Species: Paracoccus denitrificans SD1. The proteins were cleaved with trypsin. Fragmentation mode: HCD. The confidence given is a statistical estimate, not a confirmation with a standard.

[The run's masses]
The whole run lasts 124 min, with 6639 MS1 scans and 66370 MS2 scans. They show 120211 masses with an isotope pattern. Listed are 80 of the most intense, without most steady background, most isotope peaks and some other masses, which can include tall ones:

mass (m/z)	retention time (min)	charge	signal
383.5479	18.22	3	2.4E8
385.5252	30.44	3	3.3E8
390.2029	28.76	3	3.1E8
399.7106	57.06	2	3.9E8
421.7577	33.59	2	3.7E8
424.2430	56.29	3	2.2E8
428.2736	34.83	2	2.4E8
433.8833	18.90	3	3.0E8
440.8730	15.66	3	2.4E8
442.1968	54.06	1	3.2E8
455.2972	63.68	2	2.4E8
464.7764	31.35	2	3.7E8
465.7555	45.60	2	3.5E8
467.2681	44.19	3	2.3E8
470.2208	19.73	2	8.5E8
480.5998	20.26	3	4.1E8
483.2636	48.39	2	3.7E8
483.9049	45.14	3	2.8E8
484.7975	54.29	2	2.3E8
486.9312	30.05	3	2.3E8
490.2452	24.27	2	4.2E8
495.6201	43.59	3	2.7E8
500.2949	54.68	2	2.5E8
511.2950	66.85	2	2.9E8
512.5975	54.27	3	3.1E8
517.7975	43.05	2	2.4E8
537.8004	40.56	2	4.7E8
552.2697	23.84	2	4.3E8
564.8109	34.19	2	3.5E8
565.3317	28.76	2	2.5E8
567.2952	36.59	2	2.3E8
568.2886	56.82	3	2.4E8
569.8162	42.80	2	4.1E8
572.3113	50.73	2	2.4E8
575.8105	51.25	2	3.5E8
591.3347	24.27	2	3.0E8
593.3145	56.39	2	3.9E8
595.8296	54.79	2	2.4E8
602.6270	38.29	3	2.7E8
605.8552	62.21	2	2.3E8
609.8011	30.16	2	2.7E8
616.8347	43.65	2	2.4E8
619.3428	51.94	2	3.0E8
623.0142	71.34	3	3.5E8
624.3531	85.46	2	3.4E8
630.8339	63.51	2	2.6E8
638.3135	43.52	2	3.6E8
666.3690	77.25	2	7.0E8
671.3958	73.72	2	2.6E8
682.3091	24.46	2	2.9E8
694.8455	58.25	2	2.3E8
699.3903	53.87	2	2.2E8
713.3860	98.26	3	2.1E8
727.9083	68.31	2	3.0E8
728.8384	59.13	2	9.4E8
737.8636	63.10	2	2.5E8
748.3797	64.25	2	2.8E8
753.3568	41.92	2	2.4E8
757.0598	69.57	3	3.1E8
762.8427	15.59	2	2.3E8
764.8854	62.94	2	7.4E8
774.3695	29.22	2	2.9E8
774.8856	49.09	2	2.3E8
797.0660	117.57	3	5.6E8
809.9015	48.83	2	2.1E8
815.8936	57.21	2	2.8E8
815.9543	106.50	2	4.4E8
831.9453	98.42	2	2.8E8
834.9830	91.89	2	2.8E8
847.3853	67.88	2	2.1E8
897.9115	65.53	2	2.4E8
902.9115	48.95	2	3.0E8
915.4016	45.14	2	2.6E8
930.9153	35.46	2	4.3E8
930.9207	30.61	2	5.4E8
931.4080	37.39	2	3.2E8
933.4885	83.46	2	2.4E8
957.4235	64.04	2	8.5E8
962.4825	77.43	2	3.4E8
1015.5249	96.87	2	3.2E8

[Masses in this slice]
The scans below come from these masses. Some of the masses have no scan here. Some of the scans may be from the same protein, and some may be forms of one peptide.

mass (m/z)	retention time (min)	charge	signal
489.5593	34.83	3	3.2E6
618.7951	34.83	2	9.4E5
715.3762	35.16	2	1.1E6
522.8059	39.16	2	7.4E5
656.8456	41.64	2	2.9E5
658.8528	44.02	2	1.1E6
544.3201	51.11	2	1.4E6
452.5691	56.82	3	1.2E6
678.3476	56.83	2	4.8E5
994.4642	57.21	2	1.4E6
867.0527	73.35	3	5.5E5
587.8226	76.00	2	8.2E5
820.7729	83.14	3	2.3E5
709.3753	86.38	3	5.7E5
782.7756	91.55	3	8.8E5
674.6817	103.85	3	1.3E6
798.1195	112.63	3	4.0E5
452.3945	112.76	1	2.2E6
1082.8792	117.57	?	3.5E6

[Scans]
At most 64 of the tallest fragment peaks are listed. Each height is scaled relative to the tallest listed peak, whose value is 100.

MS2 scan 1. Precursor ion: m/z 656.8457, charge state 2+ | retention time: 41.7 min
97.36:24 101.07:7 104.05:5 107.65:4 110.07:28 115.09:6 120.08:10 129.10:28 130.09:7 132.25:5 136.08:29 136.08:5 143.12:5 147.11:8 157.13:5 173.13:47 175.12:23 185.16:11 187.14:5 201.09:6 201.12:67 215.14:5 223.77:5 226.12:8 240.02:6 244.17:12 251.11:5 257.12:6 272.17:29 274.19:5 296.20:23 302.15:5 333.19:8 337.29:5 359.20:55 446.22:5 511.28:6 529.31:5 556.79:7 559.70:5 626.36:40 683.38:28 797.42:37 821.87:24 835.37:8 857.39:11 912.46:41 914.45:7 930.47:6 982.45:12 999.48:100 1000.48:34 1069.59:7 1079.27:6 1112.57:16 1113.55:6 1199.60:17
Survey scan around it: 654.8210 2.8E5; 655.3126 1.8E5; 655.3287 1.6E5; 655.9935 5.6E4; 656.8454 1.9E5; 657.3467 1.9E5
Proposed peptides:
1) LSISDNGPGLSPR, high
Ions assigned: a2 (173.13), y1 (175.12), b2 (201.12), y2 (272.17), b3-H2O (296.20), y7-H2O 2+ (333.19), y3 (359.20), y5 (529.31), y11 2+ (556.79), y6 (626.36), y7 (683.38), y8 (797.42), y9 (912.46), y10-NH3 (982.45), y10 (999.48), y11 (1112.57), y12 (1199.60)

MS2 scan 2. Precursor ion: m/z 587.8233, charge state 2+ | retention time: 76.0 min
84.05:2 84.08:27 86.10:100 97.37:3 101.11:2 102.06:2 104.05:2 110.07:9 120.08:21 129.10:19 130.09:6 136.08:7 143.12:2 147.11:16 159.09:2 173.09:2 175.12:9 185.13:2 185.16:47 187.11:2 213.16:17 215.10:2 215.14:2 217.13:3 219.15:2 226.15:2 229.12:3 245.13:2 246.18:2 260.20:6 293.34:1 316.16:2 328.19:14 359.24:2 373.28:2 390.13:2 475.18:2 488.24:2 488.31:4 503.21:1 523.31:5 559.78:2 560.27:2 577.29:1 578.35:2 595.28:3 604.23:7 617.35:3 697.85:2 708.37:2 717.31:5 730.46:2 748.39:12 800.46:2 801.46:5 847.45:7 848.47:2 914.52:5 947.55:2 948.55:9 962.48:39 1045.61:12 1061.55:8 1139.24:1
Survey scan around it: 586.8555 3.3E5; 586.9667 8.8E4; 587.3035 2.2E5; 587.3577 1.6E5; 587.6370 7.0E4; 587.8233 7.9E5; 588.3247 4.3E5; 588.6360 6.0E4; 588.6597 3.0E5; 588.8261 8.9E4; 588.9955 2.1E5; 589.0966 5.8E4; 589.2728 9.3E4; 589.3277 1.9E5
Proposed peptides:
1) IVDVMEELVK, high
Ions assigned: immonium E-H2O (84.05), immonium K-NH3 (84.08), immonium L/I (86.10), immonium K (101.11), immonium E (102.06), immonium M (104.05), y1-H2O (129.10), y1-NH3 (130.09), y1 (147.11), a2 (185.16), internal VD-CO (187.11), b2 (213.16), internal VD (215.10), y2 (246.18), b3 (328.19), internal MEE (390.13), y4 (488.31), y5 (617.35), y6 (748.39), y7 (847.45), y8 (962.48), y9 (1061.55)

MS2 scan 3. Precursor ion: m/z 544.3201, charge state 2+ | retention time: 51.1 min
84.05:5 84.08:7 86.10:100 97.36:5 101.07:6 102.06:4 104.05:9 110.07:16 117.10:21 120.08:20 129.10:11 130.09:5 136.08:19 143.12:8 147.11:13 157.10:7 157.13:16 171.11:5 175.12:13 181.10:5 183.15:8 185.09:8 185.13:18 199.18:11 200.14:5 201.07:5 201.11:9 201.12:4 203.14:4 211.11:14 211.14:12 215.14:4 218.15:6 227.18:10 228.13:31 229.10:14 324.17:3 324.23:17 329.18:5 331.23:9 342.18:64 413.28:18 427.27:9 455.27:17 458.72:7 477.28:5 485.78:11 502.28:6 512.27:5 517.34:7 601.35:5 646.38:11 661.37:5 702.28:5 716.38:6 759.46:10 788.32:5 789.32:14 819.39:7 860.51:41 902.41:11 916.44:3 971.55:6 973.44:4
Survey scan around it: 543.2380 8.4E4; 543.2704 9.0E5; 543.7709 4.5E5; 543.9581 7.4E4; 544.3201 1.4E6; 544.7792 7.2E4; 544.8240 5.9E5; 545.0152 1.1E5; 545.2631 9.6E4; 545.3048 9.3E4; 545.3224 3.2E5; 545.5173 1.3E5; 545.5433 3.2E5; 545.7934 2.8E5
Proposed peptides:
1) VQTLESVLAK, high
Ions assigned: immonium E-H2O (84.05), immonium K-NH3 (84.08), immonium L/I (86.10), immonium Q (101.07), immonium E (102.06), y1-H2O (129.10), y1-NH3 (130.09), y1 (147.11), a2 (200.14), y2-NH3 (201.12), b2-NH3 (211.11), y2 (218.15), b2 (228.13), b3 (329.18), y3 (331.23), y4-NH3 (413.28), y9-H2O 2+ (485.78), y5 (517.34), y6 (646.38), y7 (759.46), y8 (860.51)

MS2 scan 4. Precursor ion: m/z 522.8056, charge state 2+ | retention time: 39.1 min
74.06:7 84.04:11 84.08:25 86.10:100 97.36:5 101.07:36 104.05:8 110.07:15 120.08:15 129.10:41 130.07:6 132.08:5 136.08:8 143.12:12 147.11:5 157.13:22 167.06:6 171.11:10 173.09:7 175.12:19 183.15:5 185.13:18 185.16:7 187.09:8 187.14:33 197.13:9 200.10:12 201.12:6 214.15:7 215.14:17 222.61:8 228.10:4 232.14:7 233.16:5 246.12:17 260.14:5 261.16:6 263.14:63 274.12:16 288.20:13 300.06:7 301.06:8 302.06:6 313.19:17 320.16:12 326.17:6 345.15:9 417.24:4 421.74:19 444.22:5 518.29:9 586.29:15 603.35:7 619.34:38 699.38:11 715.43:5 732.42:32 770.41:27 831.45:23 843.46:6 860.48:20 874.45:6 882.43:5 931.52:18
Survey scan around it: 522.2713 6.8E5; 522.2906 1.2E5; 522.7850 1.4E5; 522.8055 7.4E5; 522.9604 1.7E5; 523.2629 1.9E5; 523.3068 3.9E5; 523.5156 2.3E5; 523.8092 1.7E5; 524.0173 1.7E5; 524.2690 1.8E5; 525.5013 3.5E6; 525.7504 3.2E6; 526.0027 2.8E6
Proposed peptides:
1) IAQITTELR, high
Ions assigned: immonium T (74.06), immonium E-H2O (84.04), immonium L/I (86.10), immonium Q (101.07), a2 (157.13), y1 (175.12), b2 (185.13), y2 (288.20), b3 (313.19), y3 (417.24), y7-H2O 2+ (421.74), y4 (518.29), y5 (619.34), y6 (732.42), y7-NH3 (843.46), y7 (860.48), y8 (931.52)
Probable co-eluting peptide: SWAIANPER, 2+, precursor 522.27. Ions: b2 (274.12), b3 (345.15), y5 (586.29), y6 (699.38), y7 (770.41)

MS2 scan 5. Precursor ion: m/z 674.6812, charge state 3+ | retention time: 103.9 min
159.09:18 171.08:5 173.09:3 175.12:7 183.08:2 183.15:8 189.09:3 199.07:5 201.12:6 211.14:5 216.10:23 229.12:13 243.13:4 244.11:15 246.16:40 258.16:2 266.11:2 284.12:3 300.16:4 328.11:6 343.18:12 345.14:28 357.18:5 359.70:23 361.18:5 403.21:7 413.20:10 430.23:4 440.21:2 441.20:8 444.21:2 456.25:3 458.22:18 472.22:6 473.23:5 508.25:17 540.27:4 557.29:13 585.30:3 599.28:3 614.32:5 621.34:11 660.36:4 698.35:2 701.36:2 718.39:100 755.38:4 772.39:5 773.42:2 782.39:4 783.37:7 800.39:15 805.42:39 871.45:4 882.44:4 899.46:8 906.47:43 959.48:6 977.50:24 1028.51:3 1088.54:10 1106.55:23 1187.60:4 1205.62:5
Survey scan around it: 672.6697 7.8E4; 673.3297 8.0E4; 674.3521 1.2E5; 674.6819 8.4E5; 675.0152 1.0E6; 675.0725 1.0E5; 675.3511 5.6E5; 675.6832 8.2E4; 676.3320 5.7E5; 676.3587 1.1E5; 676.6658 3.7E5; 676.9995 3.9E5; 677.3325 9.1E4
Proposed peptides: unidentified

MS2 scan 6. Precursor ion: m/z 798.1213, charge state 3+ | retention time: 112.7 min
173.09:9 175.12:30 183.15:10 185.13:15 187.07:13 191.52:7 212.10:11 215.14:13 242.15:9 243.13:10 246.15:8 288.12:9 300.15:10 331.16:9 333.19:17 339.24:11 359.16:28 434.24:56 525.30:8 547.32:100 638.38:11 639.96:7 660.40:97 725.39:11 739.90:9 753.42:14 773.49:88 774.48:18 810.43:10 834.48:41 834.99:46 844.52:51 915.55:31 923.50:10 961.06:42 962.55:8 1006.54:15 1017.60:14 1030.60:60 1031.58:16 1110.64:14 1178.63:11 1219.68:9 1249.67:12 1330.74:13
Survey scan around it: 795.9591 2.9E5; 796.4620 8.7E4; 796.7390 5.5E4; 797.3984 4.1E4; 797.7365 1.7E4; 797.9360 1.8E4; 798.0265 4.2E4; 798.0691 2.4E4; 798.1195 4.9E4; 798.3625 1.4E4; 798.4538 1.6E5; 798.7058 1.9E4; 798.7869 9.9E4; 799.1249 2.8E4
Proposed peptides:
1) ATGELGPVPLKDALDAALLLTASR, high
Ions assigned: b2 (173.09), y1 (175.12), internal AL (185.13), internal GE (187.07), b3-H2O (212.10), internal LT (215.14), internal EL (243.13), internal TGE (288.12), internal GEL (300.15), a4 (331.16), y3 (333.19), internal PLK (339.24), b4 (359.16), y4 (434.24), y5 (547.32), y6 (660.40), b8 (725.39), y7 (773.49), b17 2+ (810.43), y16 2+ (834.48), y16 2+ isotope (834.99), y8 (844.52), y9 (915.55), y19 2+ (961.06), y20 2+ (1017.60), y10 (1030.60), y22 2+ (1110.64), b12 (1178.63), b13 (1249.67)

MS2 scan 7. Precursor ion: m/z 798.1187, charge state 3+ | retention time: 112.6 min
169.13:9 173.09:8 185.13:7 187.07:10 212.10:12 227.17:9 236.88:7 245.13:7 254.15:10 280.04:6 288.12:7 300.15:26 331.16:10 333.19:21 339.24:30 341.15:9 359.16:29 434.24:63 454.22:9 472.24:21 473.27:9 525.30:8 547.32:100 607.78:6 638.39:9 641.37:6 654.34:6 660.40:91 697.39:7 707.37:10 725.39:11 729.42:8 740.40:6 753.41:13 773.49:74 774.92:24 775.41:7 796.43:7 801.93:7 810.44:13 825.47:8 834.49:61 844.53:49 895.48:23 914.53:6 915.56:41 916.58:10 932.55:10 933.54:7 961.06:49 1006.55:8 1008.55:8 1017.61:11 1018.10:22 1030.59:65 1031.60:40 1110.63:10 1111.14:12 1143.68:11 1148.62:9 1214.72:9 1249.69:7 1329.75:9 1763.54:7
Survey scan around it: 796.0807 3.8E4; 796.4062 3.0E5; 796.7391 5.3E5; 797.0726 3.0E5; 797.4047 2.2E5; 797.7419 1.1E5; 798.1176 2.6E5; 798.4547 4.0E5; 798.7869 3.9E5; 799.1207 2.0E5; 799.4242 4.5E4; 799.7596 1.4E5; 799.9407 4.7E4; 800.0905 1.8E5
Same precursor as scan 6 and at about the same time. The peaks in common include that scan's y7, y8, y9, y10, y16 2+, y19 2+, y20 2+ and y22 2+.
Proposed peptides:
1) ATGELGPVPLKDALDAALLLTASR, high
Ions assigned: b2 (173.09), internal AL (185.13), internal GE (187.07), b3-H2O (212.10), internal LL (227.17), y2-NH3 (245.13), internal GPV (254.15), internal TGE (288.12), internal GEL (300.15), a4 (331.16), y3 (333.19), internal PLK (339.24), b4-H2O (341.15), b4 (359.16), y4 (434.24), b5 (472.24), internal PLKDA (525.30), y5 (547.32), internal PLKDAL (638.39), y6 (660.40), a8 (697.39), b8-H2O (707.37), b8 (725.39), y14 2+ (729.42), y7 (773.49), b16 2+ (774.92), b17-NH3 2+ (801.93), b17 2+ (810.44), y16-H2O 2+ (825.47), y16 2+ (834.49), y8 (844.53), y9 (915.56), y18 2+ (932.55), y19 2+ (961.06), y20 2+ (1017.61), y10 (1030.59), y22 2+ (1110.63), y11 (1143.68), y12 (1214.72), b13 (1249.69), y13 (1329.75)

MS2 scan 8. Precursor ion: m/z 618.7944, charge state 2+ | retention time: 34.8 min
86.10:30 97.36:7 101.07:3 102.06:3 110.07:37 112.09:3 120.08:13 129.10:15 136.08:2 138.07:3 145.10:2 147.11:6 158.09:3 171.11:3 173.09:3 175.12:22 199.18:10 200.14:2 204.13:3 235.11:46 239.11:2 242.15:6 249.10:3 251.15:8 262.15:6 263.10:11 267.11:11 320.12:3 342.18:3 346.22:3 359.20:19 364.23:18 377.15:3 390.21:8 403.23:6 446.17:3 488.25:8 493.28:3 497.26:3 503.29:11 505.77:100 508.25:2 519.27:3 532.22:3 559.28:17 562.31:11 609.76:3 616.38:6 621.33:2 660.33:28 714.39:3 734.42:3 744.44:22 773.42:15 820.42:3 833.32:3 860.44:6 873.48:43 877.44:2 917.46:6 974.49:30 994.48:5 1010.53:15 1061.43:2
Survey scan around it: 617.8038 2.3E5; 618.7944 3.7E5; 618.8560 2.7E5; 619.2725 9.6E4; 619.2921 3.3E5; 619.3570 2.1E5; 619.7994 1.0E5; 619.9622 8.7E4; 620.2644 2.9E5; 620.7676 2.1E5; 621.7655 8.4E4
Proposed peptides:
1) DFGGSLTAEPSR, high
Ions assigned: immonium L/I (86.10), immonium E (102.06), immonium R-NH3 (112.09), immonium F (120.08), y1-NH3 (158.09), y1 (175.12), a2 (235.11), y2 (262.15), b2 (263.10), b3 (320.12), y3-NH3 (342.18), y3 (359.20), b4 (377.15), b5-H2O (446.17), y4 (488.25), y5 (559.28), y6 (660.33), y7 (773.42), y8 (860.44), y9 (917.46), y10 (974.49)

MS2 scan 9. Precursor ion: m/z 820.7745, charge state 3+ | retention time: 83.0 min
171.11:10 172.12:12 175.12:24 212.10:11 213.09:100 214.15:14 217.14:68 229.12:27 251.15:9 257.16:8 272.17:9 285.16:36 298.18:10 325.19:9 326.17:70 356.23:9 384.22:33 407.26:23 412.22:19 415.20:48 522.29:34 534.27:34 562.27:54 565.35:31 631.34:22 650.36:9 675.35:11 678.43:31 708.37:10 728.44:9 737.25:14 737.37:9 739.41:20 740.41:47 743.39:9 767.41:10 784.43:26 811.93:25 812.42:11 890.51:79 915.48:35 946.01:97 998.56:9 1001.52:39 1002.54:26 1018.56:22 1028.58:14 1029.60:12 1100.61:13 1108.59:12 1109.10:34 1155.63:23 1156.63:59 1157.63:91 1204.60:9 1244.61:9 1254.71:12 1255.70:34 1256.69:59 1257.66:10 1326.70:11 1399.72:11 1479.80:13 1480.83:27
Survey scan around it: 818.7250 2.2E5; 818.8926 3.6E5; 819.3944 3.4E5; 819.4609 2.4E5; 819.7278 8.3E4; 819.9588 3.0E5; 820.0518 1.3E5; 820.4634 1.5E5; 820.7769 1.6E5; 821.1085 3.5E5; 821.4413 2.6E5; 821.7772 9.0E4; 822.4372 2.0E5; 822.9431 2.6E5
Proposed peptides:
1) MIPDLPNLSPGAVHQPDLPPVPR, high
Ions assigned: y1 (175.12), a2 (217.14), y2 (272.17), internal LSP (298.18), internal LPN (325.19), internal IPD (326.17), internal LPPV (407.26), internal PNLS (412.22), y5 (565.35), internal PDLPNL (650.36), y6 (678.43), y14 2+ (740.41), y8 (890.51), y18 2+ (946.01), y19 2+ (1002.54), y9 (1018.56), y21 2+ (1108.59), y10 (1155.63), y22-NH3 2+ (1156.63), y11 (1254.71), y14 (1479.80)

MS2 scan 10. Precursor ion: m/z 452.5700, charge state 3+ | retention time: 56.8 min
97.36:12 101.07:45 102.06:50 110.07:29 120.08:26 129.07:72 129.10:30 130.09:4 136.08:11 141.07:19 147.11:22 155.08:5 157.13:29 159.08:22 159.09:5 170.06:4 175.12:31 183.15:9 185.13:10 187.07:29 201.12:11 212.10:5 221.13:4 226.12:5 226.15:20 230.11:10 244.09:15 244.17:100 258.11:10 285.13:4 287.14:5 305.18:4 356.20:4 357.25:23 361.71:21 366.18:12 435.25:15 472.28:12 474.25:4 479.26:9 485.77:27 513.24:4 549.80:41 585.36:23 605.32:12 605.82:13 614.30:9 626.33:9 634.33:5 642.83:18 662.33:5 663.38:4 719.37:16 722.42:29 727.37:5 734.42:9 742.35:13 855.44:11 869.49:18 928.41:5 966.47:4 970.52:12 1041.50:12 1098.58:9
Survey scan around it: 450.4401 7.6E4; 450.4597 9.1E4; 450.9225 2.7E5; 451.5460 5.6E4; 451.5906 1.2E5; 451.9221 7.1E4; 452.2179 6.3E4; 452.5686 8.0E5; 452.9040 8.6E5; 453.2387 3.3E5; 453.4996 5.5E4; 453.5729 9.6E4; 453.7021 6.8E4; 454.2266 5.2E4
Proposed peptides:
1) AGEGATFHLDLPK, high
Ions assigned: a2 (101.07), immonium E (102.06), immonium H (110.07), immonium F (120.08), b2 (129.07), y1-H2O (129.10), y1-NH3 (130.09), y1 (147.11), internal GE-CO (159.08), internal GE (187.07), y2-H2O (226.15), a3 (230.11), internal GEG (244.09), y2 (244.17), b3 (258.11), internal FH (285.13), y3 (357.25), y6 2+ (361.71), internal HLD (366.18), y7 2+ (435.25), y4 (472.28), internal HLDL (479.26), y8 2+ (485.77), internal FHLD (513.24), y10 2+ (549.80), y5 (585.36), y11-H2O 2+ (605.32), y11-H2O 2+ isotope (605.82), y12-NH3 2+ (634.33), y12 2+ (642.83), y6 (722.42), y7 (869.49), y8 (970.52), y10 (1098.58)

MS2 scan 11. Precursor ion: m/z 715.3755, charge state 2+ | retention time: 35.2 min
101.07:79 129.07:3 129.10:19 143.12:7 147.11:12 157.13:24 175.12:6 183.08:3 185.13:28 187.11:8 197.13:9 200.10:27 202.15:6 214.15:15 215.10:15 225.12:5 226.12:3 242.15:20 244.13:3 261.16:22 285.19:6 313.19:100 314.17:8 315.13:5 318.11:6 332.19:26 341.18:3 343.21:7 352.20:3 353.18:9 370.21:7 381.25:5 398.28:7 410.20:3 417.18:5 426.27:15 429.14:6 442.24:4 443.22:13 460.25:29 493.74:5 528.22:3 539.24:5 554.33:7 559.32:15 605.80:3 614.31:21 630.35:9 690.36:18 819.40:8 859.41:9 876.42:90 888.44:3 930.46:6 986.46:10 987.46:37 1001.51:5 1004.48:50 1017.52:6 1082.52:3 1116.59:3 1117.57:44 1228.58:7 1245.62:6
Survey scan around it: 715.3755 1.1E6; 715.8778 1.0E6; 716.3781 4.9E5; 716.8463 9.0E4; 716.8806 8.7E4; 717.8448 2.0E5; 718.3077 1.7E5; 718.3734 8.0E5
Proposed peptides:
1) LAQLQGEMVQANK, high
Ions assigned: immonium Q (101.07), y1-H2O (129.10), y1 (147.11), a2 (157.13), b2 (185.13), internal AQ (200.10), internal QL-CO (214.15), internal QL (242.15), y2-NH3 (244.13), y2 (261.16), a3 (285.19), b3 (313.19), internal QGE (315.13), internal GEM (318.11), y3 (332.19), internal QLQ (370.21), a4 (398.28), y7 2+ (410.20), internal GEMV (417.18), b4 (426.27), y4-NH3 (443.22), y4 (460.25), y9-H2O 2+ (493.74), b5 (554.33), y5 (559.32), y11-H2O 2+ (614.31), y6 (690.36), y7 (819.40), y8 (876.42), y9-H2O (986.46), y9-NH3 (987.46), y9 (1004.48), y10 (1117.57), y11 (1245.62)

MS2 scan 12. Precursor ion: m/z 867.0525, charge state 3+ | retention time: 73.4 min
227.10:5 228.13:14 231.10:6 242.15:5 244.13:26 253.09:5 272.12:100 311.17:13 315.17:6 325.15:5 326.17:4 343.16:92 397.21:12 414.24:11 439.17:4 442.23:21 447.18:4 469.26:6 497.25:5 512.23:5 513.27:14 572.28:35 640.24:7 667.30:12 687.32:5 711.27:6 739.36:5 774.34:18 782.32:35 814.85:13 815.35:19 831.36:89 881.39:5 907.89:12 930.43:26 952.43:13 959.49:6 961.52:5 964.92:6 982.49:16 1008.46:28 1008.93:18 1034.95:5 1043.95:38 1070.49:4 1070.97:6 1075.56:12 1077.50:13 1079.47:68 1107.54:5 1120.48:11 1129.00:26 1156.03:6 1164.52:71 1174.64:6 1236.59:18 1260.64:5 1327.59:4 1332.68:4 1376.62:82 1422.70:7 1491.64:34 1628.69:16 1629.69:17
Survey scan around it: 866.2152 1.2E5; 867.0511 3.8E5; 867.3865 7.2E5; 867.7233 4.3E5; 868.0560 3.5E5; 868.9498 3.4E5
Proposed peptides:
1) DGVAVAASNWHDPDSFVGSDYSFR, high
Ions assigned: internal GVA (228.13), internal AVA (242.15), a3 (244.13), internal HD (253.09), b3 (272.12), a4 (315.17), b4-H2O (325.15), b4 (343.16), internal WHD (439.17), b5 (442.23), internal PDSF (447.18), b6 (513.27), y4 (572.28), y5 (687.32), y6 (774.34), y14 2+ (814.85), y14 2+ isotope (815.35), y7 (831.36), y15 2+ (907.89), y8 (930.43), y16 2+ (964.92), y18-H2O 2+ (1034.95), y18 2+ (1043.95), y9 (1077.50), y19 2+ (1079.47), y20-NH3 2+ (1120.48), y20 2+ (1129.00), y10 (1164.52), y12 (1376.62), y13 (1491.64), y14 (1628.69), y14 isotope (1629.69)

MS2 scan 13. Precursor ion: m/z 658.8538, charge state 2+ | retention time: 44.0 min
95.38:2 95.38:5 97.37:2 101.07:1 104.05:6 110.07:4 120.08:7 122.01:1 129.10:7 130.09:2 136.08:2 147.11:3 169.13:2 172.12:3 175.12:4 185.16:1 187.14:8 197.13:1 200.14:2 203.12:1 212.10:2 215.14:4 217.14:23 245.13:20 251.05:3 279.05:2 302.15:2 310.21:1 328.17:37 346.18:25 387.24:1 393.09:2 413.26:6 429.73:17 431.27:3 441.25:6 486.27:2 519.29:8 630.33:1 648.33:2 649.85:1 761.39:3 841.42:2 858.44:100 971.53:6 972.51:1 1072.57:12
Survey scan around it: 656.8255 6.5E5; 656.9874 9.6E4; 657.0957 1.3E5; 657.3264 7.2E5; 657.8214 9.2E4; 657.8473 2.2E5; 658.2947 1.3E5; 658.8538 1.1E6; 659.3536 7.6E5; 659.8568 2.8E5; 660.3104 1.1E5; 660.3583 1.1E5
Proposed peptides:
1) MLTIPNQSSVAR, high
Ions assigned: immonium Q (101.07), immonium M (104.05), y1 (175.12), internal LT-CO (187.14), internal LT-H2O (197.13), internal PN (212.10), internal LT (215.14), a2 (217.14), b2 (245.13), b3-H2O (328.17), b3 (346.18), y8 2+ (429.73), b4-H2O (441.25), y9 2+ (486.27), y5 (519.29), precursor-H2O 2+ (649.85), y7 (761.39), y8-NH3 (841.42), y8 (858.44), y9 (971.53), y10 (1072.57)

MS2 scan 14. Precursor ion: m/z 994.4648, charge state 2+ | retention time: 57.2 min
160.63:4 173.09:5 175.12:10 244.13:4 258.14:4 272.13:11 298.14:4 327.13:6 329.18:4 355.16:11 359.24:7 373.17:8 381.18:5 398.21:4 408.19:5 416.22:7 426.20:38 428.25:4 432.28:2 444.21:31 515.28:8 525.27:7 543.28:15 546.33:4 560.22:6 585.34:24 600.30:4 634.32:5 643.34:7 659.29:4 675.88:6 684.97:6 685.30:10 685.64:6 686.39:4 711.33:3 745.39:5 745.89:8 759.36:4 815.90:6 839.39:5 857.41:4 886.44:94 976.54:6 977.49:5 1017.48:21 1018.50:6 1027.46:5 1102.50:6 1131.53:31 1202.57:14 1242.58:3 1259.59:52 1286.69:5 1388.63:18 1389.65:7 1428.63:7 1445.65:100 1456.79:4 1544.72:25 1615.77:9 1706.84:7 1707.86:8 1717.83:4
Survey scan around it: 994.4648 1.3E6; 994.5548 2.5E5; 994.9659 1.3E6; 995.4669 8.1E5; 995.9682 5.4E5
Proposed peptides: unassigned

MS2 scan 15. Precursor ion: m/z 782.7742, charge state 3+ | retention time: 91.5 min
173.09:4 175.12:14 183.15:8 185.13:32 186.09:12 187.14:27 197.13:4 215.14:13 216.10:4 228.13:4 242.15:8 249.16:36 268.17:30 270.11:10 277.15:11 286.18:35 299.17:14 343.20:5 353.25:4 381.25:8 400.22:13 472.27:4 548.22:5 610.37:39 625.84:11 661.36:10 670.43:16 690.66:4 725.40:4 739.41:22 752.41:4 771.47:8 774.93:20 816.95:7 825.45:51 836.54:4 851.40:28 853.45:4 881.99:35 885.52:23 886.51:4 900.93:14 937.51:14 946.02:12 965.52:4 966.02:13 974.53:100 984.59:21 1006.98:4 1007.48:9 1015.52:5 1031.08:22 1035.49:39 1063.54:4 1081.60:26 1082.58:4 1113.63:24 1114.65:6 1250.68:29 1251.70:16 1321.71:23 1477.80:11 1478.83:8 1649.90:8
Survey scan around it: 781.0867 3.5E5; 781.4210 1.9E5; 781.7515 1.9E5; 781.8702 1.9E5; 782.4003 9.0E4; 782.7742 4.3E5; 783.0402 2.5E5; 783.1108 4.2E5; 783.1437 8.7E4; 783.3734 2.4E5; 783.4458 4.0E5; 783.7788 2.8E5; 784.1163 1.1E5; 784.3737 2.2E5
Proposed peptides:
1) LATLGQITAGVAHEVNTPLATIR, high
Ions assigned: internal AT (173.09), y1 (175.12), b2 (185.13), internal GQ (186.09), internal TL-CO (187.14), internal TL-H2O (197.13), internal TL (215.14), internal NT (216.10), internal AGV (228.13), internal QI (242.15), b3-H2O (268.17), b3 (286.18), internal LGQ (299.17), b4-H2O (381.25), y11 2+ (625.84), y12 2+ (661.36), y6 (670.43), y14 2+ (739.41), y7 (771.47), y15 2+ (774.93), y16-NH3 2+ (816.95), y16 2+ (825.45), y17 2+ (881.99), y8 (885.52), y18-NH3 2+ (937.51), y18 2+ (946.02), y19-H2O 2+ (965.52), y19-NH3 2+ (966.02), y19 2+ (974.53), y9 (984.59), y20 2+ (1031.08), y21 2+ (1081.60), y10 (1113.63), y11 (1250.68), y12 (1321.71), y14 (1477.80), y16 (1649.90)

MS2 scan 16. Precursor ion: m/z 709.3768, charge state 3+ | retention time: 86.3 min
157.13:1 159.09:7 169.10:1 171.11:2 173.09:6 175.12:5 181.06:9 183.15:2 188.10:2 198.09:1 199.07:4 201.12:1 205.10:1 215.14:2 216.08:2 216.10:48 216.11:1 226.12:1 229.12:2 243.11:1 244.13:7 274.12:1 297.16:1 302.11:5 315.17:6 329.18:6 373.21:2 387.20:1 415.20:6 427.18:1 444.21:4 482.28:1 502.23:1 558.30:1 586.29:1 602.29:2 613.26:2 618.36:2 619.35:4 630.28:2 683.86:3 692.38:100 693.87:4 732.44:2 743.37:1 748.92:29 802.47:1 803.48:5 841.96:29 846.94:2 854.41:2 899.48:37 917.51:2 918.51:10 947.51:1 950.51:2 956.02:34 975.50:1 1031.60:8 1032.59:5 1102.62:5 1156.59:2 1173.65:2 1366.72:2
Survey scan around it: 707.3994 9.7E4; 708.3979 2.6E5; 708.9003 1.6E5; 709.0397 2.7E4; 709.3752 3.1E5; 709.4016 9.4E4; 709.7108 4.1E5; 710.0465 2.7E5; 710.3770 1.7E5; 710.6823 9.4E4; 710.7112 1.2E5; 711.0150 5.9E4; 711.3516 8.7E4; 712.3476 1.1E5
Proposed peptides:
1) SQIDWIPLSMGAIRPTQGR, fairly high
Ions assigned: immonium W (159.09), y1 (175.12), a2 (188.10), b2-H2O (198.09), b2-NH3 (199.07), internal LS (201.12), b2 (216.10), internal ID (229.12), internal DW-CO (274.12), internal DW (302.11), b3 (329.18), internal IDW (415.20), b4-NH3 (427.18), b4 (444.21), y5 (558.30), a5 (602.29), b5-NH3 (613.26), b5 (630.28), y13-NH3 2+ (683.86), y13 2+ (692.38), b6 (743.37), y14 2+ (748.92), y15 2+ (841.96), y16 2+ (899.48), y17-NH3 2+ (947.51), y17 2+ (956.02), y11-NH3 (1156.59), y13-NH3 (1366.72)

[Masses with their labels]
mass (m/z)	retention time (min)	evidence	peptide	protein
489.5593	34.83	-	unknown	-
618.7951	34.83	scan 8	DFGGSLTAEPSR	histidine kinase (A1BBD1)
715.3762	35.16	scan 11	LAQLQGEMVQANK	histidine kinase (A1BBD1)
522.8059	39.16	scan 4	IAQITTELR	histidine kinase (A1BBD1)
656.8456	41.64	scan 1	LSISDNGPGLSPR	histidine kinase (A1BBD1)
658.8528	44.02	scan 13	MLTIPNQSSVAR	NADPH-dependent FMN reductase ArsH (A1B6S0)
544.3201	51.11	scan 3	VQTLESVLAK	histidine kinase (A1BBD1)
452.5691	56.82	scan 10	AGEGATFHLDLPK	histidine kinase (A1BBD1)
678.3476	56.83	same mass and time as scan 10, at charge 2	AGEGATFHLDLPK	histidine kinase (A1BBD1)
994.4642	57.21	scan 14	unknown	-
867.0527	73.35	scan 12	DGVAVAASNWHDPDSFVGSDYSFR	histidine kinase (A1BBD1)
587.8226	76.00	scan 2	IVDVMEELVK	NADPH-dependent FMN reductase ArsH (A1B6S0)
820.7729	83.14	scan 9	MIPDLPNLSPGAVHQPDLPPVPR	NADPH-dependent FMN reductase ArsH (A1B6S0)
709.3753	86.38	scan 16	SQIDWIPLSMGAIRPTQGR	NADPH-dependent FMN reductase ArsH (A1B6S0)
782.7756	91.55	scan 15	LATLGQITAGVAHEVNTPLATIR	histidine kinase (A1BBD1)
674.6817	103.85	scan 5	unknown	-
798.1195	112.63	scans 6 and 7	ATGELGPVPLKDALDAALLLTASR	histidine kinase (A1BBD1)
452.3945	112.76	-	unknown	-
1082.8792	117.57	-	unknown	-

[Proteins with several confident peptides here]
- Scans 1, 3, 4, 6, 7, 8, 10, 11, 12 and 15: 9 peptides of histidine kinase (Pden_4764, A1BBD1). These scans cover residues 60-69, 120-143, 328-363, 394-402, 408-431, 492-504 and 534-558 of its 560 residues.
- Scans 2, 9, 13 and 16: 4 peptides of NADPH-dependent FMN reductase ArsH (Pden_3133, A1B6S0). These scans cover residues 1-23, 112-130, 159-170 and 190-199 of its 235 residues.